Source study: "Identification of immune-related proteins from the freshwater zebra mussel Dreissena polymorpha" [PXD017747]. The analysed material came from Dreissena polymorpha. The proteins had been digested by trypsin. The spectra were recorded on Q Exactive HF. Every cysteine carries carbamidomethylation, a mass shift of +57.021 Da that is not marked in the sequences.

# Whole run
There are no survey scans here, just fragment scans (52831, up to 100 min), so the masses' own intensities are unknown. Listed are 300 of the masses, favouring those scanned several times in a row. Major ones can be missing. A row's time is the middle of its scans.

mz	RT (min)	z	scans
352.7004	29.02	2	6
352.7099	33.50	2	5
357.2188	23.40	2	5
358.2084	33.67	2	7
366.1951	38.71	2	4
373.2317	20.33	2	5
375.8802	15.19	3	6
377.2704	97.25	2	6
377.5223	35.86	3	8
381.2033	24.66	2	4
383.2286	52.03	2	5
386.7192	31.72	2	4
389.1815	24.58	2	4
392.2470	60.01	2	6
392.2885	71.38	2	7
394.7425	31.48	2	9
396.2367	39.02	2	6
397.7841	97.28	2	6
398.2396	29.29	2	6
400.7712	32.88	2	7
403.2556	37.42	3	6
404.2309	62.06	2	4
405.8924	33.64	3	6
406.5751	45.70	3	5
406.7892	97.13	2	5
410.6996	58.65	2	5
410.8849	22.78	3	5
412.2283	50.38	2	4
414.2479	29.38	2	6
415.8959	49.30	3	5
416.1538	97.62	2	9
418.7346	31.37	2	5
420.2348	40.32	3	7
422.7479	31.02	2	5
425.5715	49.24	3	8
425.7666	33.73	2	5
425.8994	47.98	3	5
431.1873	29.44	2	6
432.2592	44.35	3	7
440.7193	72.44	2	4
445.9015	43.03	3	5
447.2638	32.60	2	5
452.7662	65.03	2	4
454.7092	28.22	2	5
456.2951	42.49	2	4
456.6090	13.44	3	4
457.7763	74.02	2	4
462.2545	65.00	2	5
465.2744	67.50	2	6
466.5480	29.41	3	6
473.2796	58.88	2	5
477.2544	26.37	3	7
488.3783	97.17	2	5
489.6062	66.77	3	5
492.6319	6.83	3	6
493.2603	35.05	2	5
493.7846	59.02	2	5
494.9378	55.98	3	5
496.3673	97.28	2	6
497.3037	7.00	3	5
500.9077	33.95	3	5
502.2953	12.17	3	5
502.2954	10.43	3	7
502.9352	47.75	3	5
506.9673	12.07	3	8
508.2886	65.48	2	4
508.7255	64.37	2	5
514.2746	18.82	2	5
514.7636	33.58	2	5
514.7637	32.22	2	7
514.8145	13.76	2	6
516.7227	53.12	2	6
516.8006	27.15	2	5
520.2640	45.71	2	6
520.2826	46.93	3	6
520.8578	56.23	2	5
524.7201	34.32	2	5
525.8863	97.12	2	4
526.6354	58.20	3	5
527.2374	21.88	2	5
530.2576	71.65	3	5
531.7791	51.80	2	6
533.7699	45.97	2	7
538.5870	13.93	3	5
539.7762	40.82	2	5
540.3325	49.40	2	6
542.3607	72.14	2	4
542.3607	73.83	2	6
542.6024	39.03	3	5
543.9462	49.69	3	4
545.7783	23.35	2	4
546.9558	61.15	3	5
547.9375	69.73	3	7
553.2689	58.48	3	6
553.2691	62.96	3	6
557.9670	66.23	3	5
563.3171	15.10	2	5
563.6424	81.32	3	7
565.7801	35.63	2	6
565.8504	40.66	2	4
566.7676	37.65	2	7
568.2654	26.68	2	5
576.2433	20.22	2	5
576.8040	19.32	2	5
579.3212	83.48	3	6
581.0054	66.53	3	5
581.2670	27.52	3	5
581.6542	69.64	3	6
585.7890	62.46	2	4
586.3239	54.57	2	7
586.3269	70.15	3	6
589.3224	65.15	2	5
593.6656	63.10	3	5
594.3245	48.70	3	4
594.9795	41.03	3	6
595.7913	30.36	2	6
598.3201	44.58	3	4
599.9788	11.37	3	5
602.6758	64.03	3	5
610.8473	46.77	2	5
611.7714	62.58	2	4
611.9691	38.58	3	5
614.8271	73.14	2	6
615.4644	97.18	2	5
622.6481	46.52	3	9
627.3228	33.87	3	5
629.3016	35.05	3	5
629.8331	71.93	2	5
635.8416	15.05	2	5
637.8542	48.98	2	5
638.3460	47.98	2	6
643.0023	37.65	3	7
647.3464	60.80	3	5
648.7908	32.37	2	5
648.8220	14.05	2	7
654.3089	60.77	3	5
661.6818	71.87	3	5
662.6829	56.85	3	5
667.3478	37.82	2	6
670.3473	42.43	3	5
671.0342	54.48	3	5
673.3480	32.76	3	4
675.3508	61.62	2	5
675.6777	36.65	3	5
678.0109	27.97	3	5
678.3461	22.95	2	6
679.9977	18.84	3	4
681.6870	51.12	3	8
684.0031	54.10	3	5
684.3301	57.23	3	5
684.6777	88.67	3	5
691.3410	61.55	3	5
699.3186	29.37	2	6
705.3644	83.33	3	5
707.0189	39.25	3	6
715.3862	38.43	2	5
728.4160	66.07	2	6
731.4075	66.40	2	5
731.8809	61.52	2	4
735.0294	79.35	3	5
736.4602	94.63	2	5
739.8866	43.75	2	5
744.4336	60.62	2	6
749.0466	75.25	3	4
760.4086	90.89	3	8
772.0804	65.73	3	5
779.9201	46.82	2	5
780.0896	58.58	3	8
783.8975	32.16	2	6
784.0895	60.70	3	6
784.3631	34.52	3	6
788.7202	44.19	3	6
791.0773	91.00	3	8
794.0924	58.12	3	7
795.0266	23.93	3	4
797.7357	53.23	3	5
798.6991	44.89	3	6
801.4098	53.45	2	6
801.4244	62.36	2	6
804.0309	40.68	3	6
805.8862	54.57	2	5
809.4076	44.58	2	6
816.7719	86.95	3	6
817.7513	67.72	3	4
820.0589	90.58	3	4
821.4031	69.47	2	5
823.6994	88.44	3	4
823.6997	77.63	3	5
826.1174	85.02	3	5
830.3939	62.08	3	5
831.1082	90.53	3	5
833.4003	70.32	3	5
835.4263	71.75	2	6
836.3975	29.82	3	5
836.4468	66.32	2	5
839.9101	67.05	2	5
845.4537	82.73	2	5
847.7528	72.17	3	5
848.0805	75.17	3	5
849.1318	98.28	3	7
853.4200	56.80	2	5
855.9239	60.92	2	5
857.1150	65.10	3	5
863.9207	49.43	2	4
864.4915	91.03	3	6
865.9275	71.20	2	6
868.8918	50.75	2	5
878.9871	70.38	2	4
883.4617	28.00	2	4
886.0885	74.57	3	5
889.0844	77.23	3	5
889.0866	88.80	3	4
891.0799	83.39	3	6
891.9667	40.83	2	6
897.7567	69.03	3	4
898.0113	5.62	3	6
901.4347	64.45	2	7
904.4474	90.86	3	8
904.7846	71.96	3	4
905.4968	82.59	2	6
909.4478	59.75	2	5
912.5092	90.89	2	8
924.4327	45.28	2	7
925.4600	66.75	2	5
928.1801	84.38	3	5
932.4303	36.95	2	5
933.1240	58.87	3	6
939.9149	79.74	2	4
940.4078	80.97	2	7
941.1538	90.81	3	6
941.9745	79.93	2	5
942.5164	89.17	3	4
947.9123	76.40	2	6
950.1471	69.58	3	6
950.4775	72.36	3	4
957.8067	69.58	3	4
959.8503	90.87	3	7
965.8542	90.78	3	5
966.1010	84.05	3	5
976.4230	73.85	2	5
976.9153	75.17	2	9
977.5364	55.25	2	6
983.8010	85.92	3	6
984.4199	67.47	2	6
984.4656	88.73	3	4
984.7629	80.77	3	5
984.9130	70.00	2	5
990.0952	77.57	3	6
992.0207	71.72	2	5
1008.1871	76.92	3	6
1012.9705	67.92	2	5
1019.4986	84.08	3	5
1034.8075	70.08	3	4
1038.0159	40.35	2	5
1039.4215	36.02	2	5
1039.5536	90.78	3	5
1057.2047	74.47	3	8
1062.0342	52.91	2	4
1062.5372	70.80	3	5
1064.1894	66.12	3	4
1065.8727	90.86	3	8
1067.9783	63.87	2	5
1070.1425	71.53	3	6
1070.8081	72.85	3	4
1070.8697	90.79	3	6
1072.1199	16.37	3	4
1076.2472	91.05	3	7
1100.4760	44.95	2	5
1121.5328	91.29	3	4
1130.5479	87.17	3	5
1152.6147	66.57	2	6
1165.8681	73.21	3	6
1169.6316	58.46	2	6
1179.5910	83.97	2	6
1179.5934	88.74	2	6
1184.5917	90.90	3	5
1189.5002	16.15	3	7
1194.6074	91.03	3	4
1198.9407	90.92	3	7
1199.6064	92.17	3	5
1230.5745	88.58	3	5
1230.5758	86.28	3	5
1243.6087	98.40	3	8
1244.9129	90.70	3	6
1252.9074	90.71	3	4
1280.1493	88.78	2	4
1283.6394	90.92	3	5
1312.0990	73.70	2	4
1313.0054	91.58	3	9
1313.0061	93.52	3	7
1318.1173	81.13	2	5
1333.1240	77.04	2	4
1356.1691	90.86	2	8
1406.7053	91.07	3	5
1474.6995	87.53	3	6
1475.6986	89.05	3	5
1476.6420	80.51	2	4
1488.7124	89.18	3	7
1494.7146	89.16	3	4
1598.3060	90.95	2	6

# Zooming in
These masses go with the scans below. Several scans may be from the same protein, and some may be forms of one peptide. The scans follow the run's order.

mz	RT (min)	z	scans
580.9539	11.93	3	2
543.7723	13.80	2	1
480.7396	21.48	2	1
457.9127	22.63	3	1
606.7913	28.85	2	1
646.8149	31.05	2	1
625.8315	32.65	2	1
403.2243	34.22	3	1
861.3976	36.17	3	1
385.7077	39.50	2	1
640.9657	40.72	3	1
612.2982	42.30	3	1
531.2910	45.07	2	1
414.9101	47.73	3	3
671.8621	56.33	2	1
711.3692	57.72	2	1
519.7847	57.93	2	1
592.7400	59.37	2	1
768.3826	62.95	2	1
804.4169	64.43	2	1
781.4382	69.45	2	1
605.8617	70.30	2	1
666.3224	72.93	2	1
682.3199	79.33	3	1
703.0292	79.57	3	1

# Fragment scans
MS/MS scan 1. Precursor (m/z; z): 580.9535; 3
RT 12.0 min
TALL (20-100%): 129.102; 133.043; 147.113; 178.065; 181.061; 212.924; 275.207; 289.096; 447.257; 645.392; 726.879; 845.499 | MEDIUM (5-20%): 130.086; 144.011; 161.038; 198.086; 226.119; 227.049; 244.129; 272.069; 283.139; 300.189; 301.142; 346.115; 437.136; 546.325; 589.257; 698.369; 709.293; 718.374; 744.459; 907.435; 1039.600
Annotated peaks:
129.102: y1-H2O
130.086: y1-NH3
133.043: a1
147.113: y1
244.129: int DK
272.069: b2-NH3
275.207: y2
289.096: b2
300.189: int TVV
346.115: b3
447.257: y4
546.325: y5
589.257: b12-H2O^2
645.392: y6
698.369: y14^2
726.879: y15^2
744.459: y7
845.499: y8
Proposed peptides:
  CQGGNNAGHTVVVGDKK: 99%
Protein: Adenylosuccinate synthetase (DPMN_101298, A0A9D4R8Z8)

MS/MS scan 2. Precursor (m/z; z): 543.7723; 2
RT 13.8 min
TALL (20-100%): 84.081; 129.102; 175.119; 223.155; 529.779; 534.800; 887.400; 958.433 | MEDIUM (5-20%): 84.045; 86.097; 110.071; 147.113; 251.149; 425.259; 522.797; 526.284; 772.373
Annotated peaks:
84.081: imm. K-NH3
86.097: imm. L/I
110.071: imm. H
175.119: y1
425.259: y3
772.373: y6
887.400: y7
958.433: y8
Proposed peptides:
  KADTMDIHR: 99%
Protein: Tumor suppressor candidate 3 (DPMN_116978, A0A9D4KPN3)

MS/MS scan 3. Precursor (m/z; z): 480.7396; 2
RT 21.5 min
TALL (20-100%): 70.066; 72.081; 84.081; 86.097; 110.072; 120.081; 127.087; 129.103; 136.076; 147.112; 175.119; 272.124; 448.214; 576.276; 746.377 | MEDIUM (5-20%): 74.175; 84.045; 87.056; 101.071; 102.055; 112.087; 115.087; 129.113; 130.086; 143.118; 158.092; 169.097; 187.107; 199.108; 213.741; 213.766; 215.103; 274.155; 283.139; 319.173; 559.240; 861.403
Annotated peaks:
72.081: imm. V
84.045: imm. E-H2O
86.097: imm. L/I
101.071: imm. Q
102.055: imm. E
112.087: imm. R-NH3
129.113: imm. R
158.092: y1-NH3
175.119: y1
187.107: a2
215.103: b2
272.124: b3
319.173: y3
448.214: y4
559.240: y5-NH3
576.276: y5
746.377: y7
861.403: y8
Proposed peptides:
  VDGLQESGR: 99%
Protein: Adenylosuccinate synthetase (DPMN_101298, A0A9D4R8Z8)

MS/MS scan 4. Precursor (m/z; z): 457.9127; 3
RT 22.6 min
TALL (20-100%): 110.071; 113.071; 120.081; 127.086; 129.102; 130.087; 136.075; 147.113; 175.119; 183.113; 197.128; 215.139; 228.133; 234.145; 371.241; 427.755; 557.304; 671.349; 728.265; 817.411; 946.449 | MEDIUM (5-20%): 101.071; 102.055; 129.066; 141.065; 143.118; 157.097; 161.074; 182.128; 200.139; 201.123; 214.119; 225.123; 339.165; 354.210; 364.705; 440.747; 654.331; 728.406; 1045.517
Annotated peaks:
102.055: imm. E
129.102: a2
130.087: y1-NH3
147.113: y1
157.097: b2
214.119: b3
228.133: int GGI
234.145: y2
817.411: y7
946.449: y8
1045.517: y9
Proposed peptides:
  VGGIVETNRPDSK: 99%
Protein: 26S proteasome non-ATPase regulatory subunit 6 (DPMN_118312, A0A9D4GGJ0)

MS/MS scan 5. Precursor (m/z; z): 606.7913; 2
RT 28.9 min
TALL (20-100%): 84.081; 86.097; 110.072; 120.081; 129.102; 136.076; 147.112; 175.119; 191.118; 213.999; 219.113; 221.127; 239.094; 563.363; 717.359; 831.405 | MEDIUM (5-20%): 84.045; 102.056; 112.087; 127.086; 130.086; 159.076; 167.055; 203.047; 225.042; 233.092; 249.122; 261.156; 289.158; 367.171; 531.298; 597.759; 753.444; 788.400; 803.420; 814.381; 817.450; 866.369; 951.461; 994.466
Annotated peaks:
84.045: imm. E-H2O
102.056: imm. E
112.087: imm. R-NH3
120.081: imm. F
136.076: imm. Y
175.119: y1
191.118: a2
219.113: b2
289.158: y2
531.298: y4
717.359: y6
814.381: y7-NH3
831.405: y7
994.466: y8
Proposed peptides:
  FAYNGEAK[Carbamyl]NR: 85%
Protein: Inorganic pyrophosphatase (DPMN_024284, A0A9D4LPG1)

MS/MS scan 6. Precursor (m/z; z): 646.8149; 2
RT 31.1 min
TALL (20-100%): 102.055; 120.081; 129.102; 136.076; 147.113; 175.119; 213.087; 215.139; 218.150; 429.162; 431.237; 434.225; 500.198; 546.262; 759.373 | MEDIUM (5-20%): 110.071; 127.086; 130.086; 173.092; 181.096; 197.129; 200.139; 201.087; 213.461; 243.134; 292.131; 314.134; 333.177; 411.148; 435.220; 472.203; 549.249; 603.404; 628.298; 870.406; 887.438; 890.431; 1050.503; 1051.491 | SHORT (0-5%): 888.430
Annotated peaks:
102.055: a1
136.076: imm. Y
175.119: y1
215.139: a2
243.134: b2
292.131: int YQ
431.237: y3
435.220: y7-H2O^2
546.262: y4
628.298: y5-NH3
759.373: y6
870.406: y7-NH3
887.438: y7
1050.503: y8
Proposed peptides:
  ELYQNVDQQR: 99%
Protein: PH domain-containing protein (DPMN_174406, A0A9D4E4K2)

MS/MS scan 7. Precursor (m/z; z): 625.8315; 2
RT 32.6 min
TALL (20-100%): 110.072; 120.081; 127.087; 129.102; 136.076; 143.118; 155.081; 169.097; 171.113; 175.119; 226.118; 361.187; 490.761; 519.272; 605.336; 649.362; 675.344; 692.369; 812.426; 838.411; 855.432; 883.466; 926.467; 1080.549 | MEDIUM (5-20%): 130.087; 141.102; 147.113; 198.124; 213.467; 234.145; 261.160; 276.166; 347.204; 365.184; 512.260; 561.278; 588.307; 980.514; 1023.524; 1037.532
Annotated peaks:
127.087: int GP-CO
136.076: imm. Y
141.102: int PA-CO
143.118: a2
155.081: int GP
169.097: int PA
171.113: b2
175.119: y1
226.118: int GPA
276.166: y2
347.204: y3
512.260: y9^2
588.307: y5-NH3
605.336: y5
675.344: y6-NH3
692.369: y6
838.411: y7-NH3
855.432: y7
926.467: y8
1023.524: y9
1080.549: y10
Proposed peptides:
  GIGPAYSSK[Carbamyl]ATR: 90%
Protein: Adenylosuccinate synthetase (DPMN_101298, A0A9D4R8Z8)

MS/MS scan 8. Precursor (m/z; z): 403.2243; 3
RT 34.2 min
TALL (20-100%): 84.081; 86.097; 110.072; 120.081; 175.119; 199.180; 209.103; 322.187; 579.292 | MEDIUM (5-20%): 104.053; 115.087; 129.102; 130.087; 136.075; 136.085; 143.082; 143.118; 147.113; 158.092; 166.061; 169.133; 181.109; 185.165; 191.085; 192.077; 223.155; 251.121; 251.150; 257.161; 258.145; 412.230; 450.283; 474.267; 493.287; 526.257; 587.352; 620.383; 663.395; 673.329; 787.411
Annotated peaks:
84.081: imm. K-NH3
86.097: imm. L/I
110.072: imm. H
120.081: imm. F
129.102: y1-H2O
130.087: y1-NH3
147.113: y1
181.109: a2
209.103: b2
223.155: int HI-CO
251.150: int HI
257.161: y2-H2O
258.145: y2-NH3
322.187: b3
412.230: y3
787.411: y6
Proposed peptides:
  AHIVFDLHQK: 99%
Protein: Adenylosuccinate synthetase (DPMN_101298, A0A9D4R8Z8)

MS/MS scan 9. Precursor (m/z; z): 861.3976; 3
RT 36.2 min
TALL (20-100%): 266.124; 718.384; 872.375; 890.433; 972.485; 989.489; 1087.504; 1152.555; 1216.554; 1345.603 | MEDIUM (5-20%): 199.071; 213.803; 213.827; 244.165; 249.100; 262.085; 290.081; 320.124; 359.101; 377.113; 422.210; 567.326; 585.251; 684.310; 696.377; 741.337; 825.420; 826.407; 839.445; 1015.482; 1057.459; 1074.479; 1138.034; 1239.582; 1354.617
Annotated peaks: none
Proposed peptides: not identified

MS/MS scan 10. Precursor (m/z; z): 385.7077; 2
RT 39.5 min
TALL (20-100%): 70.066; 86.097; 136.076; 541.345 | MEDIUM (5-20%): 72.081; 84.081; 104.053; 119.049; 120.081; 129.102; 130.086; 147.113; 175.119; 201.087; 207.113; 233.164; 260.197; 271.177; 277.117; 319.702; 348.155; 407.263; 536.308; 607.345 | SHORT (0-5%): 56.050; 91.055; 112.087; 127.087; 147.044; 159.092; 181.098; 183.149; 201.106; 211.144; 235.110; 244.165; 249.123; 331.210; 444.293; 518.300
Annotated peaks: none
Proposed peptides: unassigned

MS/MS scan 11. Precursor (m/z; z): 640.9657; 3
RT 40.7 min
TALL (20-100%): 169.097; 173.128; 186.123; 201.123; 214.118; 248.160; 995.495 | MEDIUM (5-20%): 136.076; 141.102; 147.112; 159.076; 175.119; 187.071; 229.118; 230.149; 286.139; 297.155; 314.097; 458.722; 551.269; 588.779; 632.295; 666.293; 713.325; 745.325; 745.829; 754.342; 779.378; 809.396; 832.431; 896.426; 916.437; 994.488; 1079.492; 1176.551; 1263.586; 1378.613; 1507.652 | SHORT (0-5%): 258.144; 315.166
Annotated peaks:
136.076: imm. Y
147.112: y1
173.128: int VT-CO
186.123: a2
201.123: int VT
214.118: b2
229.118: int VE
230.149: y2-H2O
248.160: y2
297.155: b3-H2O
315.166: b3
458.722: y8^2
551.269: y5
588.779: y10^2
632.295: y11^2
666.293: y6
713.325: int PYHIDS
779.378: y7
916.437: y8
1079.492: y9
1176.551: y10
1263.586: y11
1378.613: y12
1507.652: y13
Proposed peptides:
  NVTVEDSPYHIDSSETK: 99%
Protein: Inorganic pyrophosphatase (DPMN_024284, A0A9D4LPG1)

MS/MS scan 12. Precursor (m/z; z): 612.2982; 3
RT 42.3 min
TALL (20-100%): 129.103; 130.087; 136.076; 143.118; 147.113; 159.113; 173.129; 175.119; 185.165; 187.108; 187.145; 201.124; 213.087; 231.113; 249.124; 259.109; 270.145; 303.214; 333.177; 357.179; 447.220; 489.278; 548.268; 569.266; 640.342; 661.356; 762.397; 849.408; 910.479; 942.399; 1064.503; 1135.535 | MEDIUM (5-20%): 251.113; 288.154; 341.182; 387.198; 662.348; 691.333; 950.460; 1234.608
Annotated peaks:
129.103: y1-H2O
130.087: y1-NH3
147.113: y1
249.124: a2
259.109: b2-H2O
333.177: y3
341.182: int PDK
447.220: y4
548.268: y5
569.266: int PDKNN
661.356: y6
762.397: y7
942.399: b8-H2O
Proposed peptides:
  EFDPDKNNITLTNGEK: 90%
Protein: Sulfide:quinone oxidoreductase, mitochondrial (DPMN_095650, A0A9D4L8D2)

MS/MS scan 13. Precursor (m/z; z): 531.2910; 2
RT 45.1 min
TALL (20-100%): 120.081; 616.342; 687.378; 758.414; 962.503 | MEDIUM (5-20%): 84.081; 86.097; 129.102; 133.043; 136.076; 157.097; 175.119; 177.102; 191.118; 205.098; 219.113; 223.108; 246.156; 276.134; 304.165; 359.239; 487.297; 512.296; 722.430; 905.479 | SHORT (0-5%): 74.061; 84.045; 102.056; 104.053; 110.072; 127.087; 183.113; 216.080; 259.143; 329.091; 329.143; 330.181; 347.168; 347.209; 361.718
Annotated peaks:
84.045: imm. E-H2O
86.097: imm. L/I
102.056: imm. E
120.081: imm. F
129.102: a2
157.097: b2
175.119: y1
177.102: int GF-CO
191.118: int FA-CO
205.098: int GF
219.113: int FA
246.156: y2
276.134: int GFA
304.165: b3
329.143: int AEQ
347.168: int GFAA
359.239: y3
487.297: y4
616.342: y5
687.378: y6
758.414: y7
905.479: y8
962.503: y9
Proposed peptides:
  VGFAAEQIAR: 99%
Protein: Tumor suppressor candidate 3 (DPMN_116978, A0A9D4KPN3)

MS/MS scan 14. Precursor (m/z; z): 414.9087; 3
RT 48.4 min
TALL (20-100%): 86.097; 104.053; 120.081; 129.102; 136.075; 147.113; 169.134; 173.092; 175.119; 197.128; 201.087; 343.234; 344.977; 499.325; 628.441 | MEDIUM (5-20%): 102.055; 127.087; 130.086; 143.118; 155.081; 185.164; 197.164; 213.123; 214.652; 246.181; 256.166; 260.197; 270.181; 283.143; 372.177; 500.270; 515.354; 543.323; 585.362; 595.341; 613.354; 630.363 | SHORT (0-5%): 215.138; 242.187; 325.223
Annotated peaks:
86.097: imm. L/I
102.055: imm. E
104.053: imm. M
129.102: y1-H2O
130.086: y1-NH3
147.113: y1
169.134: int VP-CO
197.128: int VP
242.187: b2
246.181: y2
325.223: y3-H2O
343.234: y3
372.177: int IEE
499.325: y5
500.270: b4
585.362: a5
595.341: b5-H2O
613.354: b5
630.363: y6
Proposed peptides:
  KIEELMGVPVK: 99%
Protein: a variant or close relative of Adenylosuccinate synthetase (DPMN_101298, A0A9D4R8Z8)

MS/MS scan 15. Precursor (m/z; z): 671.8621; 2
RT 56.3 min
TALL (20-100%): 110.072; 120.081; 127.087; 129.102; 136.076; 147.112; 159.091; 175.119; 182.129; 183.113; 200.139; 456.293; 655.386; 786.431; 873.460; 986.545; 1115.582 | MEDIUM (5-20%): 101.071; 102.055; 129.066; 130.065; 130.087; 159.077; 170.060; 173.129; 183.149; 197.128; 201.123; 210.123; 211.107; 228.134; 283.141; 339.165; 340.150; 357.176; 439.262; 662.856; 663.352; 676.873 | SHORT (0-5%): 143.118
Annotated peaks:
101.071: a1
102.055: imm. E
173.129: int LS-CO
175.119: y1
183.113: int LS-H2O
200.139: a2
201.123: int LS
210.123: b2-H2O
211.107: b2-NH3
228.134: b2
339.165: b3-H2O
340.150: b3-NH3
357.176: b3
439.262: y4-NH3
456.293: y4
655.386: y6
662.856: parent-H2O^2
663.352: parent-NH3^2
786.431: y7
873.460: y8
986.545: y9
1115.582: y10
Proposed peptides:
  QVELSMAQPLAR: 99%
Protein: Ras-related protein Rab-24 (DPMN_066749, A0A9D3YW38)

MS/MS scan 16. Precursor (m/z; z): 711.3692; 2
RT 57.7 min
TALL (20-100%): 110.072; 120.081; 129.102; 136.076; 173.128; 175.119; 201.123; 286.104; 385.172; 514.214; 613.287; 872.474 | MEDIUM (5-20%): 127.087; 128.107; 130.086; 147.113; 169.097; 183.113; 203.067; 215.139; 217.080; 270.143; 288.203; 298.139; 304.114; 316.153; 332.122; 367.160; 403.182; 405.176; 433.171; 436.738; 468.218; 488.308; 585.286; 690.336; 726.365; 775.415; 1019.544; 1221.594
Annotated peaks:
120.081: imm. F
129.102: y1-H2O
130.086: y1-NH3
147.113: y1
169.097: int PA
173.128: a2
183.113: b2-H2O
201.123: b2
203.067: int DS
217.080: int TD
270.143: int PAT
286.104: int TDS-H2O
298.139: b3-H2O
304.114: int TDS
316.153: b3
385.172: b4-H2O
403.182: b4
436.738: y8^2
488.308: y4
514.214: int PATDE
775.415: y7
872.474: y8
1019.544: y9
1221.594: y11
Proposed peptides:
  VTDSFPATDEVLK: 90%
Protein: Adenylosuccinate synthetase (DPMN_101298, A0A9D4R8Z8)

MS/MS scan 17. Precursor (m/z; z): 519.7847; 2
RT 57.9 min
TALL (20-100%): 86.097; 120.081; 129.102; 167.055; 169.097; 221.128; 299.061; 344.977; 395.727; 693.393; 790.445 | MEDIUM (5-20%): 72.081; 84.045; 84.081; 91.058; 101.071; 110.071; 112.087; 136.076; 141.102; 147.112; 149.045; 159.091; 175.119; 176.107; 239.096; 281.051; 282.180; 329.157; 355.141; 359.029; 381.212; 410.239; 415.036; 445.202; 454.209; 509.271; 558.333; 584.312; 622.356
Annotated peaks:
84.045: imm. Q-NH3
84.081: imm. K-NH3
86.097: imm. L/I
101.071: imm. Q
120.081: imm. F
129.102: y1-H2O
147.112: y1
221.128: a2
282.180: int PAI
381.212: y3
395.727: y7^2
410.239: int PAIQ
509.271: y4
622.356: y5
693.393: y6
790.445: y7
Proposed peptides:
  TFPAIQSFK: 99%
Protein: Sulfide:quinone oxidoreductase, mitochondrial (DPMN_095650, A0A9D4L8D2)

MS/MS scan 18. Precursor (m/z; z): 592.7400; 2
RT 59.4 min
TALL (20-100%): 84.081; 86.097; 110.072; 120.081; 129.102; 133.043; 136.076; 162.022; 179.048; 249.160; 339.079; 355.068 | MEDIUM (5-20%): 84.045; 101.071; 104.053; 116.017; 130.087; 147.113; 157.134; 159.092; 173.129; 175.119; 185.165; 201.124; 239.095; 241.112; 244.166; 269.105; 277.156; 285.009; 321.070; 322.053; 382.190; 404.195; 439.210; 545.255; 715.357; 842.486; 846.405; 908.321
Annotated peaks:
86.097: imm. L/I
104.053: imm. M
110.072: imm. H
133.043: imm. C(cam)
136.076: imm. Y
179.048: y1
241.112: int MH-CO
249.160: a2
269.105: int MH
277.156: b2
321.070: y2-H2O
339.079: y2
382.190: int IMH
439.210: int MHLG
545.255: b4
715.357: b6
846.405: b7
908.321: y7
Proposed peptides:
  YIMHLGMCC: 99%
Protein: Sulfide:quinone oxidoreductase, mitochondrial (DPMN_095650, A0A9D4L8D2)

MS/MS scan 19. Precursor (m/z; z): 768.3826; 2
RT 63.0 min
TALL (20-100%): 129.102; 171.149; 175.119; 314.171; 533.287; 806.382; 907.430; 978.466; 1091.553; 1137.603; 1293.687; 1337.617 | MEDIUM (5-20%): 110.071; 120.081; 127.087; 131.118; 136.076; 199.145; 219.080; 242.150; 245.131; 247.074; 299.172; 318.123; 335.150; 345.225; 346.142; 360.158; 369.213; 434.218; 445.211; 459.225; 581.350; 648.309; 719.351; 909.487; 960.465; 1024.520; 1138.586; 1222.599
Annotated peaks:
171.149: a2
175.119: y1
199.145: b2
219.080: int DM-CO
245.131: int ML
247.074: int DM
314.171: b3
318.123: y2-NH3
335.150: y2
346.142: int VDM
360.158: int DML
434.218: y3
445.211: b4
459.225: int VDML
533.287: y4
648.309: y5
719.351: y6
806.382: y7
907.430: y8
960.465: y9-H2O
978.466: y9
1091.553: y10
1222.599: y11
1337.617: y12
Proposed peptides:
  VVDMLATSADVVCR: 99%
Protein: Adenylosuccinate synthetase (DPMN_101298, A0A9D4R8Z8)
Another precursor seems to contribute: IQGVLDEAQHVLGR, 2+, precursor 767.92. Ions: b2 242.150, b3 299.172, y3 345.225, y5 581.350, y8 909.487, y9 1024.520, y10 1137.603, y12 1293.687

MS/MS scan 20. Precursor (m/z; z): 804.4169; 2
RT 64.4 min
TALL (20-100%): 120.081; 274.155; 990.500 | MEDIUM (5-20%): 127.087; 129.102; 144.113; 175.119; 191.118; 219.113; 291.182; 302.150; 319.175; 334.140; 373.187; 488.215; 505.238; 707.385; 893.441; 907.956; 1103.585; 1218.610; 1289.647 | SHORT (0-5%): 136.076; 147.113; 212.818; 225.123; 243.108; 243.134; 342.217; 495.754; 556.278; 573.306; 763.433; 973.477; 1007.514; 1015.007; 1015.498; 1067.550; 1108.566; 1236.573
Annotated peaks:
120.081: imm. F
136.076: imm. Y
144.113: a1
175.119: y1
191.118: int FA-CO
219.113: int FA
291.182: a2
302.150: b2-NH3
319.175: b2
334.140: int FAD
373.187: b3-NH3
488.215: b4-NH3
495.754: y9^2
505.238: b4
707.385: y6
893.441: y8
973.477: y9-NH3
990.500: y9
1103.585: y10
1218.610: y11
1289.647: y12
Proposed peptides:
  K[Carbamyl]FADLPGEAQAYVR: 85%
Protein: Adenylosuccinate synthetase (DPMN_101298, A0A9D4R8Z8)

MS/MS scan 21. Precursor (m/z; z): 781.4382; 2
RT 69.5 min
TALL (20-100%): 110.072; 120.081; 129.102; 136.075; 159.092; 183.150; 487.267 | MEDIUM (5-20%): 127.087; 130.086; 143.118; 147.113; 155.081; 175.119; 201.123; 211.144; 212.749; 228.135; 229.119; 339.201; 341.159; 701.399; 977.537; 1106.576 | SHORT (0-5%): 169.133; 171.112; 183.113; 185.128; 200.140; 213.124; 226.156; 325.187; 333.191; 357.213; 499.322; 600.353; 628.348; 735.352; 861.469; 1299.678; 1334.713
Annotated peaks:
129.102: y1-H2O
130.086: y1-NH3
136.075: imm. Y
147.113: y1
159.092: imm. W
211.144: b2-NH3
333.191: y2
339.201: b3-H2O
341.159: int PGW
357.213: b3
487.267: y4
600.353: y5
701.399: y6
861.469: b7
977.537: y8
1106.576: y9
1334.713: y11
Proposed peptides:
  KVEVEYLTLPGWK: 99%
Protein: Adenylosuccinate synthetase (DPMN_101298, A0A9D4R8Z8)

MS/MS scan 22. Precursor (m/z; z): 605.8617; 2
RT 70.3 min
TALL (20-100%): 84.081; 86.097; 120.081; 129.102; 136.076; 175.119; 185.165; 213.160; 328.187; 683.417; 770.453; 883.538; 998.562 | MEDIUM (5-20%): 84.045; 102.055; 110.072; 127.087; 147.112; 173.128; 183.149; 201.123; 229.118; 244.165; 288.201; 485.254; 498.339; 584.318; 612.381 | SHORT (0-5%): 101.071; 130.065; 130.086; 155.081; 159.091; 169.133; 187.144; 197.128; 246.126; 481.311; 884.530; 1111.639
Annotated peaks:
86.097: imm. L/I
173.128: int LS-CO
175.119: y1
185.165: a2
201.123: int LS
213.160: b2
229.118: int LD
288.201: y2
328.187: b3
481.311: y4-NH3
498.339: y4
612.381: y5
683.417: y6
770.453: y7
883.538: y8
998.562: y9
1111.639: y10
Proposed peptides:
  VLDLSANPILR: 99%
Protein: CDP-diacylglycerol--inositol 3-phosphatidyltransferase (DPMN_014719, A0A9D4NBB9)

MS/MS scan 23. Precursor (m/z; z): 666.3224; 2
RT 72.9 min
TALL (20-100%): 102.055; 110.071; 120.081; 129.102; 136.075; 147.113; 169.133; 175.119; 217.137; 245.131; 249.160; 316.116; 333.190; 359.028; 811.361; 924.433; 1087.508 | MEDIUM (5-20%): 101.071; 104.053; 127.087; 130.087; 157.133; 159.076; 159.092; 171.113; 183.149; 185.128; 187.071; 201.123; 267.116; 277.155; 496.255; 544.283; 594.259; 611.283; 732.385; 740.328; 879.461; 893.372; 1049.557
Annotated peaks:
102.055: imm. E
104.053: imm. M
129.102: y1-H2O
130.087: y1-NH3
136.075: imm. Y
147.113: y1
157.133: int LA-CO
159.092: imm. W
185.128: int LA
217.137: a2
245.131: b2
249.160: int YL-CO
277.155: int YL
316.116: int AED
333.190: y2
496.255: y3
594.259: y4-NH3
611.283: y4
740.328: y5
811.361: y6
1087.508: y8
Proposed peptides:
  IMYLAEDYWK: 99%
Protein: Sulfide:quinone oxidoreductase, mitochondrial (DPMN_095650, A0A9D4L8D2)

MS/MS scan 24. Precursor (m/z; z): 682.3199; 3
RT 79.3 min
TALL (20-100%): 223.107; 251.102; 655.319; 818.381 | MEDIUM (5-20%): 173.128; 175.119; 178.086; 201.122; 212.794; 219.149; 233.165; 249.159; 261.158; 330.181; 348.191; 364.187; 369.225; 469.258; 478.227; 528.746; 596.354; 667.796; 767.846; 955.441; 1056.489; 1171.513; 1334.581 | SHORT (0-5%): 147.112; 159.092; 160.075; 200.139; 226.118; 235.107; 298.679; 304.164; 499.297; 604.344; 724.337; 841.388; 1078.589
Annotated peaks:
173.128: int SL-CO
175.119: y1
201.122: int SL
223.107: a2
233.165: int LF-CO
235.107: int FS
251.102: b2
261.158: int LF
330.181: int LFS-H2O
348.191: int LFS
364.187: b3
469.258: y3
478.227: y7^2
528.746: y8^2
655.319: y5
667.796: y10^2
724.337: b12^2
767.846: y12^2
818.381: y6
841.388: y13^2
955.441: y7
1056.489: y8
1171.513: y9
1334.581: y10
Proposed peptides:
  SYLFSLYDTHYGEFFR: 99%
Protein: 26S proteasome non-ATPase regulatory subunit 6 (DPMN_118312, A0A9D4GGJ0)

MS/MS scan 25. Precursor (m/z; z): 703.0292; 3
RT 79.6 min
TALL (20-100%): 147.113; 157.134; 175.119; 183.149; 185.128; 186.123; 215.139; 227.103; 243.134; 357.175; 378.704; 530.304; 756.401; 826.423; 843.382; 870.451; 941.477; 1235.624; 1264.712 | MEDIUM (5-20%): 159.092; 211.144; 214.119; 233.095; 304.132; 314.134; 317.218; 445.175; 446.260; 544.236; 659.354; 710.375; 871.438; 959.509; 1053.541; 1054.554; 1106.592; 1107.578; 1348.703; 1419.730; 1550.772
Annotated peaks:
157.134: a2
175.119: y1
183.149: int PI-CO
185.128: b2
211.144: int PI
227.103: int PE
314.134: int PES
357.175: int EVQ
378.704: y6^2
445.175: int PESM
530.304: y4
659.354: y5
756.401: y6
843.382: b8
870.451: y7
941.477: y8
1053.541: b10
1054.554: y9
1264.712: y11
Proposed peptides:
  ALDPESMVPILANPEVQQR: 90%
Protein: DEUBAD domain-containing protein (DPMN_158991, A0A9D4EMF5)

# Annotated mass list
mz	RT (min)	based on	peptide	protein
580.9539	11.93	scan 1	CQGGNNAGHTVVVGDKK	Adenylosuccinate synthetase (A0A9D4R8Z8)
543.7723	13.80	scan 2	KADTMDIHR	Tumor suppressor candidate 3 (A0A9D4KPN3)
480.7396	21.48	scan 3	VDGLQESGR	Adenylosuccinate synthetase (A0A9D4R8Z8)
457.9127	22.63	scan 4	VGGIVETNRPDSK	26S proteasome non-ATPase regulatory subunit 6 (A0A9D4GGJ0)
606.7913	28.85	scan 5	FAYNGEAK[Carbamyl]NR	Inorganic pyrophosphatase (A0A9D4LPG1)
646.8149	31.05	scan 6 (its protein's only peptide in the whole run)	ELYQNVDQQR	PH domain-containing protein (A0A9D4E4K2) (rests on one peptide)
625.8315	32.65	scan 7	GIGPAYSSK[Carbamyl]ATR	Adenylosuccinate synthetase (A0A9D4R8Z8)
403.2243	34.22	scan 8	AHIVFDLHQK	Adenylosuccinate synthetase (A0A9D4R8Z8)
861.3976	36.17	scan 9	unknown	-
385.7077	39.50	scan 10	unknown	-
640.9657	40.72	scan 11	NVTVEDSPYHIDSSETK	Inorganic pyrophosphatase (A0A9D4LPG1)
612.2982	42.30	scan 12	EFDPDKNNITLTNGEK	Sulfide:quinone oxidoreductase, mitochondrial (A0A9D4L8D2)
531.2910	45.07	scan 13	VGFAAEQIAR	Tumor suppressor candidate 3 (A0A9D4KPN3)
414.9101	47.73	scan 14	KIEELMGVPVK	a variant or close relative of Adenylosuccinate synthetase (A0A9D4R8Z8)
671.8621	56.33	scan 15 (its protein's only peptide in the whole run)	QVELSMAQPLAR	Ras-related protein Rab-24 (A0A9D3YW38) (rests on one peptide)
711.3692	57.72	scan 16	VTDSFPATDEVLK	Adenylosuccinate synthetase (A0A9D4R8Z8)
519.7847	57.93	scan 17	TFPAIQSFK	Sulfide:quinone oxidoreductase, mitochondrial (A0A9D4L8D2)
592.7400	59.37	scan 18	YIMHLGMCC	Sulfide:quinone oxidoreductase, mitochondrial (A0A9D4L8D2)
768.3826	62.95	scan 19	VVDMLATSADVVCR	Adenylosuccinate synthetase (A0A9D4R8Z8)
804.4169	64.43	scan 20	K[Carbamyl]FADLPGEAQAYVR	Adenylosuccinate synthetase (A0A9D4R8Z8)
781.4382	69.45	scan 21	KVEVEYLTLPGWK	Adenylosuccinate synthetase (A0A9D4R8Z8)
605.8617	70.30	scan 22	VLDLSANPILR	CDP-diacylglycerol--inositol 3-phosphatidyltransferase (A0A9D4NBB9)
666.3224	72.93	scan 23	IMYLAEDYWK	Sulfide:quinone oxidoreductase, mitochondrial (A0A9D4L8D2)
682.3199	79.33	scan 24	SYLFSLYDTHYGEFFR	26S proteasome non-ATPase regulatory subunit 6 (A0A9D4GGJ0)
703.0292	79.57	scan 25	ALDPESMVPILANPEVQQR	DEUBAD domain-containing protein (A0A9D4EMF5)

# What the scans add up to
- Scans 1, 3, 7, 8, 14, 16, 19, 20 and 21: 9 peptides of Adenylosuccinate synthetase (DPMN_101298, A0A9D4R8Z8) or of its close relatives.
- Scans 2 and 13: 2 peptides of Tumor suppressor candidate 3 (DPMN_116978, A0A9D4KPN3). These scans cover residues 145-163 of its 330 residues.
- Scans 4 and 24: 2 peptides of 26S proteasome non-ATPase regulatory subunit 6 (DPMN_118312, A0A9D4GGJ0). These scans cover residues 197-212 and 289-301 of its 328 residues.
- Scans 5 and 11: 2 peptides of Inorganic pyrophosphatase (DPMN_024284, A0A9D4LPG1). These scans cover residues 205-214 and 246-262 of its 292 residues.
- Scans 12, 17, 18 and 23: 4 peptides of Sulfide:quinone oxidoreductase, mitochondrial (DPMN_095650, A0A9D4L8D2). These scans cover residues 104-119, 163-171, 193-202 and 430-438 of its 438 residues.